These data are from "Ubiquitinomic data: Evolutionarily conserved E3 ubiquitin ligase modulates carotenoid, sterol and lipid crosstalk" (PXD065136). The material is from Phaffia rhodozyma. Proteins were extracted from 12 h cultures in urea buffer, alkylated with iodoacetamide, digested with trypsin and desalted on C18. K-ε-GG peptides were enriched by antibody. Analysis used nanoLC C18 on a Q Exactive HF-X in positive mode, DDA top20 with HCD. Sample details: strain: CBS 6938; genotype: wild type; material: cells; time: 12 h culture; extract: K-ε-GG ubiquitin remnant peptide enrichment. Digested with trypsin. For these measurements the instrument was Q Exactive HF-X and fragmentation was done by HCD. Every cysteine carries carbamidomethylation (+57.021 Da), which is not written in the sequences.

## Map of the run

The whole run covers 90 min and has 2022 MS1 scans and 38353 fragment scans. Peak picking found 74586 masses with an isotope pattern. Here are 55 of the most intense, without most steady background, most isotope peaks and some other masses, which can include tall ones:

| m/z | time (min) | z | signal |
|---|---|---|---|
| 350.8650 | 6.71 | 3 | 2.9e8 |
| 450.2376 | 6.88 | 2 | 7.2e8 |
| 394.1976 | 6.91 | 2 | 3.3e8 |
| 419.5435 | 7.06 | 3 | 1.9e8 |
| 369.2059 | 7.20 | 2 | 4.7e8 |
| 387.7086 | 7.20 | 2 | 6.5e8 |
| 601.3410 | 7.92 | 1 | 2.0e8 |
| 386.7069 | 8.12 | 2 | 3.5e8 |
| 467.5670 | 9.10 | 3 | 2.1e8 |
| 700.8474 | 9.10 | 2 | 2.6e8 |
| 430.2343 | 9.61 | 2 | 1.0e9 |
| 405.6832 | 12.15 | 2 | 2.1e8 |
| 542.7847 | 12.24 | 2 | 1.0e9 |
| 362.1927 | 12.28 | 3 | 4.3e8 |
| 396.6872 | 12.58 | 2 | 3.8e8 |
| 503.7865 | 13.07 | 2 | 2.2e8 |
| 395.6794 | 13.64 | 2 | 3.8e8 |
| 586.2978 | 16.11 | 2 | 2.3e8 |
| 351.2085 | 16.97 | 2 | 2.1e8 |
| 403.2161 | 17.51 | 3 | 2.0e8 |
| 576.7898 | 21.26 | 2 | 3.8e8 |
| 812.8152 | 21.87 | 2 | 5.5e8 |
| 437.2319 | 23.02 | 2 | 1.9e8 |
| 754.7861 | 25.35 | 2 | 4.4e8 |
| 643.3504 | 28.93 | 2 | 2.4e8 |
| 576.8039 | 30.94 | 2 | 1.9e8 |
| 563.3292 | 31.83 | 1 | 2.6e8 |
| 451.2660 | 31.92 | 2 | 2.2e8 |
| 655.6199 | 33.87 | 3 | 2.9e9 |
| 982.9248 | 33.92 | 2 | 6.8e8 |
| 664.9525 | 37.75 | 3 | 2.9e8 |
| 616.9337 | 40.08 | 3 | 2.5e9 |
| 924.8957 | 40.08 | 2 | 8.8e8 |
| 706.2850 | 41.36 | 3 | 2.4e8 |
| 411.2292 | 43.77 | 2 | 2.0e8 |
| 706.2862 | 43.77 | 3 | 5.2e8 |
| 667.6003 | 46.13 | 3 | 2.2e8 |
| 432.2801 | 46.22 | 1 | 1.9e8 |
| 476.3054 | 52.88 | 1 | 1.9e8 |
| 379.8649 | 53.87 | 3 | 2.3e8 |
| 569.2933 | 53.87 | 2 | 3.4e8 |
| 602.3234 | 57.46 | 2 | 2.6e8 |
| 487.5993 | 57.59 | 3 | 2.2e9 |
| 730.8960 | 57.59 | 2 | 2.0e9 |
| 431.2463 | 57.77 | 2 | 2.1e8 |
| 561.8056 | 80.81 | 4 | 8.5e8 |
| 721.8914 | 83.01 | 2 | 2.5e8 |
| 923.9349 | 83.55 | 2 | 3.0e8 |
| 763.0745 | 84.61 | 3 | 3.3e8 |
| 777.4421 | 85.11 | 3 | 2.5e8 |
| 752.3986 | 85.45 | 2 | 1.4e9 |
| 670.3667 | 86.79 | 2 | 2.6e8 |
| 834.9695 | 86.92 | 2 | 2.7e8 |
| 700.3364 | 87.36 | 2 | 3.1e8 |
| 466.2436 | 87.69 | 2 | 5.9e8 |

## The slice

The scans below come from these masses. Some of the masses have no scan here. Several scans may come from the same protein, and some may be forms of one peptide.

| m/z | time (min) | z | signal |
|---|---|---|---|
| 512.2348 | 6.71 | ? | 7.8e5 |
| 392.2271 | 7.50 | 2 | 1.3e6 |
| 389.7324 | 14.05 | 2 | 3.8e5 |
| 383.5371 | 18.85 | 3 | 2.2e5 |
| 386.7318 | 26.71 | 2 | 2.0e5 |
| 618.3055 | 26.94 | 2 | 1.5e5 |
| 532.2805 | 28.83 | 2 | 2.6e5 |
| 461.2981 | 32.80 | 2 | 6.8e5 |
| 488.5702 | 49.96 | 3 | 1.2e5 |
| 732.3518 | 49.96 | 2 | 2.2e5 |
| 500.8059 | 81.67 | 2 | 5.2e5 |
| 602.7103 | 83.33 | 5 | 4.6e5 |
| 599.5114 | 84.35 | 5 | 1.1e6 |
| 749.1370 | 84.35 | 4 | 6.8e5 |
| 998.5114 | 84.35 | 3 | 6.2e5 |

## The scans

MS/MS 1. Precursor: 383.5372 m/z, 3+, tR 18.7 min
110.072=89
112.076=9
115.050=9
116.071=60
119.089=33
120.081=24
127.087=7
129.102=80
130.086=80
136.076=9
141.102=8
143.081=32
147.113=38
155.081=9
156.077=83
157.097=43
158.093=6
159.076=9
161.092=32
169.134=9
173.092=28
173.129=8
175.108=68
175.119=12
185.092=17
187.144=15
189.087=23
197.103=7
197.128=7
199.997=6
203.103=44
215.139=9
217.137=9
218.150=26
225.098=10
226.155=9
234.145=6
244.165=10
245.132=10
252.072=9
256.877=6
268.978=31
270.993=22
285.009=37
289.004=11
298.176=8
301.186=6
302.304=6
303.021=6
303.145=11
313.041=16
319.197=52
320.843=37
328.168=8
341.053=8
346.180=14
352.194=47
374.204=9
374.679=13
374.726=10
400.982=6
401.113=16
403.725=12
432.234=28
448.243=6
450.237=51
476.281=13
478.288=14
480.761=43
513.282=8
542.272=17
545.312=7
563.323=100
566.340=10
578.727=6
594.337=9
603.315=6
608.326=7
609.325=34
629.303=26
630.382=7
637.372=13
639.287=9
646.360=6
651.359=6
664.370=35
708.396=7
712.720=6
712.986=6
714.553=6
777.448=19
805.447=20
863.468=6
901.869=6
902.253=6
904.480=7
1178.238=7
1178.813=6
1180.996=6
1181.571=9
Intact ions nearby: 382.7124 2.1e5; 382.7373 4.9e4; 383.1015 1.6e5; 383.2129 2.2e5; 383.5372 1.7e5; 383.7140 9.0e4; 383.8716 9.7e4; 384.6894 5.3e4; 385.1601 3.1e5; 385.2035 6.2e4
Suggested sequence: STPGHRPLFH
Assignment confidence: fairly high
Protein: Ribosome production factor 2 homolog (A0A0F7SQP3, Phaffia rhodozyma)
Interpreted peaks: 110.072 imm H; 156.077 y1; 480.761 y8²⁺; 320.843 y8³⁺; 161.092 a2; 432.234 y7²⁺; 120.081 imm F; 189.087 b2; 403.725 y6²⁺; 303.145 y2; 513.282 y4; 863.468 y7

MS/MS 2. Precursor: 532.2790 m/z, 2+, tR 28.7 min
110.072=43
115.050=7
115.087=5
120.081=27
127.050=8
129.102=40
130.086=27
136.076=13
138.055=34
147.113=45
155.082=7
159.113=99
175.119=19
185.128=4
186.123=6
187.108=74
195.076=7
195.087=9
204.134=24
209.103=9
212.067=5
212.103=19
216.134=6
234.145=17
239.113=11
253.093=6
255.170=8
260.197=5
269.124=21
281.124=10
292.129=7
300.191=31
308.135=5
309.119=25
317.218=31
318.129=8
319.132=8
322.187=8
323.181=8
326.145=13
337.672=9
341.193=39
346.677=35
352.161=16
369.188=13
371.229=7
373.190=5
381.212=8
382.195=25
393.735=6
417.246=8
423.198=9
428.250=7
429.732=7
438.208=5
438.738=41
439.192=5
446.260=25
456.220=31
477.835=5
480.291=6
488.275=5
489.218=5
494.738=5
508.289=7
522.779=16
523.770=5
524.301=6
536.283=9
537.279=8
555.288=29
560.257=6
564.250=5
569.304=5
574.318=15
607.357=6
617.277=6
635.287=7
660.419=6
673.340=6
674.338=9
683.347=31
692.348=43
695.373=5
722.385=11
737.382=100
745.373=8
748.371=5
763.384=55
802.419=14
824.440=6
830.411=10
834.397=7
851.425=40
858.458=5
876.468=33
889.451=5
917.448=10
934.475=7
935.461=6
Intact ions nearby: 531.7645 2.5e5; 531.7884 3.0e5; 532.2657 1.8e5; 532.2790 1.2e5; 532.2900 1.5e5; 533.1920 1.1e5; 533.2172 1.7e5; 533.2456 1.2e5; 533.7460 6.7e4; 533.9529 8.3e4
Suggested sequence: RPDSINFSK
Assignment confidence: fairly high
Protein: Ribosome production factor 2 homolog (A0A0F7SQP3, Phaffia rhodozyma)
Interpreted peaks: 147.113 y1; 129.102 y1-H2O; 341.193 a3; 456.220 b4; 683.347 b6; 130.086 y1-NH3; 120.081 imm F; 234.145 y2; 352.161 b3-NH3; 802.419 a7; 369.188 b3; 917.448 b8; 830.411 b7; 381.212 y3; 216.134 y2-H2O; 889.451 a8; 439.192 b4-NH3; 695.373 y6; 523.770 parent-NH3²⁺; 438.208 b4-H2O; 569.304 b5
Another precursor seems to contribute: GGPNYQEGLK (2+), giving 115.050 b2; 212.103 b3; 260.197 y2; 317.218 y3; 326.145 b4; 446.260 y4; 574.318 y5; 737.382 y6; 851.425 y7

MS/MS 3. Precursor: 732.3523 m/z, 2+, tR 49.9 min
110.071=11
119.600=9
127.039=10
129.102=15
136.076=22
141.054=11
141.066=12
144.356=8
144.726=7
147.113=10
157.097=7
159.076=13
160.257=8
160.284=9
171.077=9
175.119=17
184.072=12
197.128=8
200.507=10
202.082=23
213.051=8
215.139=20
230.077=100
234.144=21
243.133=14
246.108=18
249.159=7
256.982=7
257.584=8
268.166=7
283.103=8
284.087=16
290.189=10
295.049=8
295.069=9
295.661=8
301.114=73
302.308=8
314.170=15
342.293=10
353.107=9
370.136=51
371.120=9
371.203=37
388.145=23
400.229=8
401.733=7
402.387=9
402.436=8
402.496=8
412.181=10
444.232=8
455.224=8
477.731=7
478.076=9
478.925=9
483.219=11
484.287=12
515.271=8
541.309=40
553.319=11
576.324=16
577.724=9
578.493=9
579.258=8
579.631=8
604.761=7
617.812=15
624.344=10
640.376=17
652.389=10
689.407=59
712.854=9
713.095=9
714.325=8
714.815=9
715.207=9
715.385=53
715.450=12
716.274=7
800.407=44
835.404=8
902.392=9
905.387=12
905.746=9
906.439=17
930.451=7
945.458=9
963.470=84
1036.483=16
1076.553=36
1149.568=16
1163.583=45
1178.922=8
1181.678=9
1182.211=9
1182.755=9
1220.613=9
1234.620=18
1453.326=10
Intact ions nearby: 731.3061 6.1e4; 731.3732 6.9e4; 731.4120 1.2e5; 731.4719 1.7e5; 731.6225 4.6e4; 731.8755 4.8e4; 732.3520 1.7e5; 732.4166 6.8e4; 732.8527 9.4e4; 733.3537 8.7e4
Suggested sequence: NDASLYCVGLHSK
Assignment confidence: high
Protein: Ribosome production factor 2 homolog (A0A0F7SQP3, Phaffia rhodozyma)
Interpreted peaks: 230.077 b2; 963.470 y8; 301.114 b3; 370.136 b4-H2O; 1163.583 y10; 800.407 y7; 541.309 y5; 371.203 y3; 1076.553 y9; 388.145 b4; 202.082 a2; 136.076 imm Y; 234.144 y2; 1234.620 y11; 640.376 y6; 284.087 b3-NH3; 129.102 y1-H2O; 617.812 y11²⁺; 159.076 internal-AS; 905.387 b8-H2O; 141.066 internal-AS-H2O; 484.287 y4; 483.219 b5-H2O; 110.071 imm H; 147.113 y1; 371.120 b4-NH3; 945.458 y8-H2O; 283.103 b3-H2O; 213.051 b2-NH3; 157.097 internal-VG

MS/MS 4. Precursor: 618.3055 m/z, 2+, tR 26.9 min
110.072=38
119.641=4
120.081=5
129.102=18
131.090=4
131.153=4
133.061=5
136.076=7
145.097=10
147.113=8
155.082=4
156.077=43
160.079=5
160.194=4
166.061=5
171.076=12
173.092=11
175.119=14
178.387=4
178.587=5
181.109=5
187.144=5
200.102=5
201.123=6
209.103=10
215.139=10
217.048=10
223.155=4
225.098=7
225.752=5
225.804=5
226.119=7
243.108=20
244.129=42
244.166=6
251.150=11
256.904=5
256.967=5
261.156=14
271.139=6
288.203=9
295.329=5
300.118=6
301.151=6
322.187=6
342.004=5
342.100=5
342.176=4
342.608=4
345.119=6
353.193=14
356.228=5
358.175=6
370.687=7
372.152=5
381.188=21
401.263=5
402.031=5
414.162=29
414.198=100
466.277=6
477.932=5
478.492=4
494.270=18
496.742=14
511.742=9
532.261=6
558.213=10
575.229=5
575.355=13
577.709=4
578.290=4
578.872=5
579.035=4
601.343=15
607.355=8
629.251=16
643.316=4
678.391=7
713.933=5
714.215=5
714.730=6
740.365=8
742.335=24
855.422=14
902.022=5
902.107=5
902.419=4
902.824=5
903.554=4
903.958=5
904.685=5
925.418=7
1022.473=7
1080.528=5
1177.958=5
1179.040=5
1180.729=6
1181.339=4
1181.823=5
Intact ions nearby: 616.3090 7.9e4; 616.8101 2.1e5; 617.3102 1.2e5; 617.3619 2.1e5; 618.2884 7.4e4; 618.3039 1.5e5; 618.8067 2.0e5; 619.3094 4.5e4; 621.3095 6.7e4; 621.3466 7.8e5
Suggested sequence: TAAHLLAGEESH
Assignment confidence: high
Protein: Multiple inositol polyphosphate phosphatase (A0A0F7SLJ4, Phaffia rhodozyma)
Interpreted peaks: 156.077 y1; 244.129 b3; 110.072 imm H; 742.335 y7; 381.188 b4; 243.108 y2; 494.270 b5; 629.251 y6; 855.422 y8; 496.742 y9²⁺; 353.193 a4; 173.092 b2; 145.097 a2; 558.213 y5; 607.355 b6; 225.098 y2-H2O; 226.119 b3-H2O; 678.391 b7; 322.187 internal-AHL; 466.277 a5; 532.261 y10²⁺; 372.152 y3; 1080.528 b11; 155.082 b2-H2O

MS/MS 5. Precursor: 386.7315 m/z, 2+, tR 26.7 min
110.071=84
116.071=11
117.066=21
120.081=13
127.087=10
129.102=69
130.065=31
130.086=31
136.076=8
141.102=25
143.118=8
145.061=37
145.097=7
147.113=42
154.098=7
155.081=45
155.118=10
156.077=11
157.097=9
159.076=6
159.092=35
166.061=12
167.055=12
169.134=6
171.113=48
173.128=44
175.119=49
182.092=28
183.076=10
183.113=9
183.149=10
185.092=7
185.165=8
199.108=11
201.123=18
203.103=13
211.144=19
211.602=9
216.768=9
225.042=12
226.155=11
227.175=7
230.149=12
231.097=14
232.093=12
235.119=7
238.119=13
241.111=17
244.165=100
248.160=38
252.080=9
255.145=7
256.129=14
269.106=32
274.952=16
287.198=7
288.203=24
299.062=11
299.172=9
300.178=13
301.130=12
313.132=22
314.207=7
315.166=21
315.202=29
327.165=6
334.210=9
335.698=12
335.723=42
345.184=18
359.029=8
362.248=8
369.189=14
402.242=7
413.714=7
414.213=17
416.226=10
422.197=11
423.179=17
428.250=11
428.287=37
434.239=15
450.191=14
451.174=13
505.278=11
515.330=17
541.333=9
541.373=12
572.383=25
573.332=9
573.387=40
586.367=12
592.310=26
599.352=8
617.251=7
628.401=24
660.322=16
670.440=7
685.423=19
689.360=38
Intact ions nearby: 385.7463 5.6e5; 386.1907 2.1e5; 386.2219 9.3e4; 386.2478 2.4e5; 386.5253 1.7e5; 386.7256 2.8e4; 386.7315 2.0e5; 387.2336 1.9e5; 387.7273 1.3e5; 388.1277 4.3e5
Suggested sequence: SGSLLAPK
Assignment confidence: high
Protein: glutathione transferase (A0A0F7SYI4, Phaffia rhodozyma)
Interpreted peaks: 244.165 y2; 129.102 y1-H2O; 147.113 y1; 428.287 y4; 145.061 b2; 130.086 y1-NH3; 315.202 y3; 628.401 y6; 117.066 a2; 685.423 y7; 232.093 b3; 541.373 y5; 226.155 y2-H2O; 334.210 y7-H2O²⁺; 314.207 internal-SLL; 327.165 b4-H2O
Another precursor seems to contribute: QAMHPSAWTK (3+), giving 248.160 y2; 434.239 y3; 505.278 y4; 592.310 y5; 689.360 y6

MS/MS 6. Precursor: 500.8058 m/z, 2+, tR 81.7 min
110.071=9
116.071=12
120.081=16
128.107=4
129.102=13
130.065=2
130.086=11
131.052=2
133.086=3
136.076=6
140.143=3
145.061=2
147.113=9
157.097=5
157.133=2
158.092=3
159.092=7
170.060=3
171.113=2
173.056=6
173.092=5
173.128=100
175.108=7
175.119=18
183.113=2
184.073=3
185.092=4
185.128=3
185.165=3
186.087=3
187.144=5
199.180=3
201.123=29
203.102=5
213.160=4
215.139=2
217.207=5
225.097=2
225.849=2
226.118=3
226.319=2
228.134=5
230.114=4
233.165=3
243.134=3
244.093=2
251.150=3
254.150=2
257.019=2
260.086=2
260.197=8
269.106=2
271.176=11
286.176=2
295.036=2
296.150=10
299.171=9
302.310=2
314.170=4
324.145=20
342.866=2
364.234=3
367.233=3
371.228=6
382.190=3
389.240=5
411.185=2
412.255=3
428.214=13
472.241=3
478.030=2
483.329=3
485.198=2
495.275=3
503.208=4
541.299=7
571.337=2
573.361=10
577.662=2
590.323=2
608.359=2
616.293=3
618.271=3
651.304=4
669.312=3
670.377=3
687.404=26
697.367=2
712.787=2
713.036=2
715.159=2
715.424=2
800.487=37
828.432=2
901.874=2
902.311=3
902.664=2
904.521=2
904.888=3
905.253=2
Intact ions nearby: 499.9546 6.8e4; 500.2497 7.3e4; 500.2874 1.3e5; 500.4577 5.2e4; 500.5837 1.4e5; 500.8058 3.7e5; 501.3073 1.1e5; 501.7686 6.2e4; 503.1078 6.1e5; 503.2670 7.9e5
Suggested sequence: SIINALEIK
Assignment confidence: fairly high
Protein: Thioredoxin-like fold (A0A0F7SEX3, Phaffia rhodozyma)
Interpreted peaks: 173.128 a2; 800.487 y7; 201.123 b2; 687.404 y6; 129.102 y1-H2O; 428.214 internal-NALE; 130.086 y1-NH3; 573.361 y5; 299.171 internal-INA; 147.113 y1; 260.197 y2; 371.228 y3-H2O; 389.240 y3; 228.134 internal-IN; 314.170 internal-ALE; 186.087 internal-NA; 412.255 internal-IINA; 185.128 internal-AL; 670.377 y6-NH3; 243.134 internal-LE; 158.092 internal-NA-CO; 157.133 internal-AL-CO; 215.139 internal-LE-CO; 183.113 b2-H2O

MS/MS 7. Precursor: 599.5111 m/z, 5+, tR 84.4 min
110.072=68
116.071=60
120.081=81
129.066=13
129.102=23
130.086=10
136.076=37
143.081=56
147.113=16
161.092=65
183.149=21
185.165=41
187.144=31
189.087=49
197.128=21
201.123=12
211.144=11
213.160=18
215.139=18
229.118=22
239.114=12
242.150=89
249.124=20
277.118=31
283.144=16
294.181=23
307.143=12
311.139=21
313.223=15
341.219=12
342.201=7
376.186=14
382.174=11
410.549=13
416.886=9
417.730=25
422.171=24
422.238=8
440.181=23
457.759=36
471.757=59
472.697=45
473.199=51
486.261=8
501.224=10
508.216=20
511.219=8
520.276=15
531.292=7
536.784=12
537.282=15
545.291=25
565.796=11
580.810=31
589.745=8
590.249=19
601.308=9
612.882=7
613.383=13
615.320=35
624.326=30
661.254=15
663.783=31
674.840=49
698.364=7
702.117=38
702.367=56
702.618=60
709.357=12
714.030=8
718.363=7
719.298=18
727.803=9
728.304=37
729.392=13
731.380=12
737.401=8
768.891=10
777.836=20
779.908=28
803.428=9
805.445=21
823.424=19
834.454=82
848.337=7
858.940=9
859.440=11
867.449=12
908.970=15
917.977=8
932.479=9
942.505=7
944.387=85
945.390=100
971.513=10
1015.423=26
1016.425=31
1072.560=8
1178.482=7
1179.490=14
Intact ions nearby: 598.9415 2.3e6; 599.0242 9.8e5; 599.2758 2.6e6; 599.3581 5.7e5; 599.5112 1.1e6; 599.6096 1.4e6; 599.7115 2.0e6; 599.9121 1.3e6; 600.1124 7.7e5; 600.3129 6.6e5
Suggested sequence: STPGHRPLFHFASPLFETHPAMIQFK
Assignment confidence: high
Protein: Ribosome production factor 2 homolog (A0A0F7SQP3, Phaffia rhodozyma)
Interpreted peaks: 834.454 y7; 120.081 imm F; 110.072 imm H; 161.092 a2; 189.087 b2; 779.908 y13²⁺; 545.291 internal-PGHRP; 417.730 y7²⁺; 294.181 y2; 129.102 y1-H2O; 147.113 y1; 520.276 y13³⁺; 537.282 y9²⁺ M+1; 731.380 y12²⁺; 709.357 b13-H2O²⁺; 536.784 y9²⁺; 859.440 y15²⁺ M+1; 565.796 b10²⁺; 971.513 y8; 130.086 y1-NH3; 858.940 y15²⁺; 932.479 y16²⁺; 601.308 y10²⁺; 737.401 y6; 1072.560 y9; 422.238 y3; 486.261 y8²⁺; 718.363 b13²⁺
Another precursor seems to contribute: GALVEFYAPWCGHCK (3+), giving 129.066 b2; 242.150 b3; 307.143 y2; 341.219 b4; 501.224 y4; 661.254 y5; 944.387 y7; 1015.423 y8; 1178.482 y9

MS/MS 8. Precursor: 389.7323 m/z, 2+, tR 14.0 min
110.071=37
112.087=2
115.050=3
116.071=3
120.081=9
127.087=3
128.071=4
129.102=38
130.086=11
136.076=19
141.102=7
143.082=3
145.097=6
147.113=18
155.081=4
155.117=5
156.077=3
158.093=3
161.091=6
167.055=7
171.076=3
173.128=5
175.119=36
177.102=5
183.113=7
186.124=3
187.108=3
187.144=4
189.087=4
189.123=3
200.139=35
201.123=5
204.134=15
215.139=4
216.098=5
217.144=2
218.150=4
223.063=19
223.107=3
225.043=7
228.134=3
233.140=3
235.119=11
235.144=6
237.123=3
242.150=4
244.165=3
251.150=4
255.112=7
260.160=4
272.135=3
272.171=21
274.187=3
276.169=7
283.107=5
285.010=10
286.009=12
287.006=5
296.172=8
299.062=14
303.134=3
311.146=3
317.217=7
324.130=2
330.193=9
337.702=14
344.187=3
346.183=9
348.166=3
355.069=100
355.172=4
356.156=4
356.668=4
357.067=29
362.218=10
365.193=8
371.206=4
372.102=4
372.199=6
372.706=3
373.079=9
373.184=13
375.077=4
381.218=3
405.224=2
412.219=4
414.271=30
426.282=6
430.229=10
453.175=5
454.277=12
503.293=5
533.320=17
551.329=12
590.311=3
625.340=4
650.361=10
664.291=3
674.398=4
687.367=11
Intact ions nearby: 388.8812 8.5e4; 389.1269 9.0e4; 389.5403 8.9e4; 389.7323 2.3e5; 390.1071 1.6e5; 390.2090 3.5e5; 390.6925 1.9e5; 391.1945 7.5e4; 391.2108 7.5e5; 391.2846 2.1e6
Suggested sequence: NIHPLGK
Assignment confidence: medium
Protein: glutathione transferase (A0A0F7SYI4, Phaffia rhodozyma), if the peptide is right
Interpreted peaks: 129.102 y1-H2O; 110.071 imm H; 200.139 a2; 414.271 y4; 147.113 y1; 204.134 y2; 551.329 y5; 130.086 y1-NH3; 365.193 b3; 317.217 y3; 276.169 y5²⁺; 186.124 y2-H2O; 187.108 y2-NH3; 348.166 b3-NH3; 228.134 b2; 381.218 parent-NH3²⁺; 405.224 internal-HPLG

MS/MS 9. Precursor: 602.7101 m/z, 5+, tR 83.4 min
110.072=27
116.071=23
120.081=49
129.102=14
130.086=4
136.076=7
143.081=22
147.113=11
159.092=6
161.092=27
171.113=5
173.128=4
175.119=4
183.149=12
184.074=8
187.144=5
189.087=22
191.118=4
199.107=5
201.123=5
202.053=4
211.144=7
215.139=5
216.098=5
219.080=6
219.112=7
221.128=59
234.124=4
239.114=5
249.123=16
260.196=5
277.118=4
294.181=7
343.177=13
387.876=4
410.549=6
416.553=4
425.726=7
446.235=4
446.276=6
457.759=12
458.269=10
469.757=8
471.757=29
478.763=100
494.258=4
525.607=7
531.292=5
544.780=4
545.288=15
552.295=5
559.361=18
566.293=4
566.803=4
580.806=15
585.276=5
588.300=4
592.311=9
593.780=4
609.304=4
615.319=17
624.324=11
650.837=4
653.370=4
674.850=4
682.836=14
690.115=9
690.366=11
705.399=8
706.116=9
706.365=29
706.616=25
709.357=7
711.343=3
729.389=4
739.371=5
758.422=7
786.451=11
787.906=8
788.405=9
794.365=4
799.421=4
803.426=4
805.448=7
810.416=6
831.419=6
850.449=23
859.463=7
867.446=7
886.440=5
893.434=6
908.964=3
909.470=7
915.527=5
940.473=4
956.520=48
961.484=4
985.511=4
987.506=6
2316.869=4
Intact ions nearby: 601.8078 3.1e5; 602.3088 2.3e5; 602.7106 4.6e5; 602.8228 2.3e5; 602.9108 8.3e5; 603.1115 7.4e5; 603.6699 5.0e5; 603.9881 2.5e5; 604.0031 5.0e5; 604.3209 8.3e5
Against scan 7, this peptide measures about 15.99 Da heavier. Recurring here: that scan's b2, y1 and y2. Moved by the same mass, divided by the ion's charge: scan 7's y7 to 850.449, y7²⁺ to 425.726, y8 to 987.506, y8²⁺ to 494.258, y9²⁺ to 544.780.
Suggested sequence: STPGHRPLFHFASPLFETHPAM[Oxidation]IQFK
Assignment confidence: fairly high
Protein: Ribosome production factor 2 homolog (A0A0F7SQP3, Phaffia rhodozyma)
Interpreted peaks: 120.081 imm F; 110.072 imm H; 161.092 a2; 850.449 y7; 189.087 b2; 545.288 internal-LFHF; 129.102 y1-H2O; 682.836 y11²⁺; 147.113 y1; 786.451 y7-CH4SO; 788.405 y13²⁺ M+1; 787.906 y13²⁺; 294.181 y2; 525.607 y13³⁺; 425.726 y7²⁺; 709.357 b13-H2O²⁺; 831.419 y14²⁺; 987.506 y8; 609.304 y10²⁺; 588.300 internal-PLFET; 940.473 y16²⁺; 494.258 y8²⁺; 650.837 y11-CH4SO²⁺; 130.086 y1-NH3; 674.850 b12²⁺; 961.484 b17²⁺; 799.421 y14-CH4SO²⁺; 544.780 y9²⁺

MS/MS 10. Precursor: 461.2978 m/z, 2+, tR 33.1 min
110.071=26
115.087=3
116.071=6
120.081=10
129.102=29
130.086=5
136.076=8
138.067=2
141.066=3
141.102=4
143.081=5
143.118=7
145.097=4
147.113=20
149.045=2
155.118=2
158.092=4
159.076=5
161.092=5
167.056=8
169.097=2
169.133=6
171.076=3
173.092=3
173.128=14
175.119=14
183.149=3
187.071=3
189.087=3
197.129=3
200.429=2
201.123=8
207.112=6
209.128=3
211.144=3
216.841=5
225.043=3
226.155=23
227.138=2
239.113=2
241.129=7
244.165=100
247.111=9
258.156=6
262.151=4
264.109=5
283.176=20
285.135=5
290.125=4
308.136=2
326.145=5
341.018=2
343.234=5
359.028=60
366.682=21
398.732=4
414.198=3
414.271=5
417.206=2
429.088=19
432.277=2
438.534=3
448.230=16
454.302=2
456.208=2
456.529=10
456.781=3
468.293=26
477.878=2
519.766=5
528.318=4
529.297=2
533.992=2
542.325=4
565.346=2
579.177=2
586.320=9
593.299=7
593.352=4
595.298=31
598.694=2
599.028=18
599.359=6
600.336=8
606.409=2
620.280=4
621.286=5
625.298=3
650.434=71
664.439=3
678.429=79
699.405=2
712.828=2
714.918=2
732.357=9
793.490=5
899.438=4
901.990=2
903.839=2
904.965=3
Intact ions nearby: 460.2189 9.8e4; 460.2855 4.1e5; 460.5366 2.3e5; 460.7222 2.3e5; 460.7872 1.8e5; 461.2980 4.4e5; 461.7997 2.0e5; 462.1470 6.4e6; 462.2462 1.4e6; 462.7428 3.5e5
Suggested sequence: TRPLPIPK
Assignment confidence: high
Protein: Multiple inositol polyphosphate phosphatase (A0A0F7SLJ4, Phaffia rhodozyma)
Interpreted peaks: 244.165 y2; 678.429 b6; 650.434 a6; 129.102 y1-H2O; 468.293 b4; 226.155 y2-H2O; 147.113 y1; 283.176 b5²⁺; 241.129 b2-NH3; 258.156 b2; 130.086 y1-NH3; 664.439 y6; 565.346 b5; 227.138 y2-NH3; 454.302 y4
Another precursor seems to contribute: STHFWSR (2+), giving 175.119 y1; 189.087 b2; 262.151 y2; 326.145 b3; 448.230 y3; 595.298 y4; 732.357 y5

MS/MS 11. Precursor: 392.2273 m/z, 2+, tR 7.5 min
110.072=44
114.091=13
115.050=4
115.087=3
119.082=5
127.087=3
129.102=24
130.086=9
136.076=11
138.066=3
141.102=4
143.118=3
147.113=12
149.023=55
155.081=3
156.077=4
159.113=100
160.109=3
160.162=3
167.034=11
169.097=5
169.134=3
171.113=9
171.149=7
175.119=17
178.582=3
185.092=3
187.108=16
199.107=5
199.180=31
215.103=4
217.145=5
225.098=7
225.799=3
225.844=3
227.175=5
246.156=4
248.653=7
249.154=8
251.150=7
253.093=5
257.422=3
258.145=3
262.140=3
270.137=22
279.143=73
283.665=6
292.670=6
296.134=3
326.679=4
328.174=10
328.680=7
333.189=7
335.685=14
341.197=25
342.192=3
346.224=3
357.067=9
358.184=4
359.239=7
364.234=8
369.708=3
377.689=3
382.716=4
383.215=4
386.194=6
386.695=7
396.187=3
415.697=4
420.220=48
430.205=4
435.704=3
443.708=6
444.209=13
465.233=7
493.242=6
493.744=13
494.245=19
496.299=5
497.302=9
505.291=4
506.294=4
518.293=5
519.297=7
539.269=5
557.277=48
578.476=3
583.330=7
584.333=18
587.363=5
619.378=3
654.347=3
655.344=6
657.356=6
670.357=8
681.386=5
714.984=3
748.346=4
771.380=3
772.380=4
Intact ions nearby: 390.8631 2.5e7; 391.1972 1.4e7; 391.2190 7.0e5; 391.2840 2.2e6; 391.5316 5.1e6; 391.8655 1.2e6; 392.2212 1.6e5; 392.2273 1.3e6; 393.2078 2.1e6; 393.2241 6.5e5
Suggested sequence: LLHSGTR
Assignment confidence: high
Protein: Ribosome production factor 2 homolog (A0A0F7SQP3, Phaffia rhodozyma)
Interpreted peaks: 279.143 y5²⁺; 557.277 y5; 420.220 y4; 110.072 imm H; 199.180 a2; 270.137 y5-H2O²⁺; 175.119 y1; 335.685 y6²⁺; 670.357 y6; 364.234 b3; 333.189 y3; 227.175 b2; 539.269 y5-H2O; 326.679 y6-H2O²⁺; 346.224 b3-H2O

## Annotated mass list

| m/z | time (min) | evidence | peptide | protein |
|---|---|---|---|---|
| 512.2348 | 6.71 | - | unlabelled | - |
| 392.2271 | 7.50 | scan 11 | LLHSGTR | Ribosome production factor 2 homolog (A0A0F7SQP3) |
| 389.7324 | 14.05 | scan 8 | NIHPLGK (uncertain) | glutathione transferase (A0A0F7SYI4), if the peptide is right |
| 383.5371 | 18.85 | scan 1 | STPGHRPLFH | Ribosome production factor 2 homolog (A0A0F7SQP3) |
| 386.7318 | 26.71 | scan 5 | SGSLLAPK | glutathione transferase (A0A0F7SYI4) |
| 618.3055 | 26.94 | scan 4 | TAAHLLAGEESH | Multiple inositol polyphosphate phosphatase (A0A0F7SLJ4) |
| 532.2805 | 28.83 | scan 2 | RPDSINFSK | Ribosome production factor 2 homolog (A0A0F7SQP3) |
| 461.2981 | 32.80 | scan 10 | TRPLPIPK | Multiple inositol polyphosphate phosphatase (A0A0F7SLJ4) |
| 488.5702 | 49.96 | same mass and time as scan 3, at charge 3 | NDASLYCVGLHSK | Ribosome production factor 2 homolog (A0A0F7SQP3) |
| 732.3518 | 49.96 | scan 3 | NDASLYCVGLHSK | Ribosome production factor 2 homolog (A0A0F7SQP3) |
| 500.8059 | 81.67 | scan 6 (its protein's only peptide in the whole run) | SIINALEIK | Thioredoxin-like fold (A0A0F7SEX3) (rests on one peptide) |
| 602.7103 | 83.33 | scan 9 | STPGHRPLFHFASPLFETHPAM[Oxidation]IQFK | Ribosome production factor 2 homolog (A0A0F7SQP3) |
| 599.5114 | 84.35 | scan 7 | STPGHRPLFHFASPLFETHPAMIQFK | Ribosome production factor 2 homolog (A0A0F7SQP3) |
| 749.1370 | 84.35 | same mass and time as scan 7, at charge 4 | STPGHRPLFHFASPLFETHPAMIQFK | Ribosome production factor 2 homolog (A0A0F7SQP3) |
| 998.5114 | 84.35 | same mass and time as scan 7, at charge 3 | STPGHRPLFHFASPLFETHPAMIQFK | Ribosome production factor 2 homolog (A0A0F7SQP3) |

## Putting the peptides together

- Scans 1, 2, 3, 7, 9 and 11: 5 peptides of Ribosome production factor 2 homolog (A0A0F7SQP3, Phaffia rhodozyma). These scans cover residues 54-62, 82-94, 132-157 and 219-225 of its 319 residues.
- Scans 4 and 10: 2 peptides of Multiple inositol polyphosphate phosphatase (A0A0F7SLJ4, Phaffia rhodozyma). These scans cover residues 358-369 and 395-402 of its 548 residues.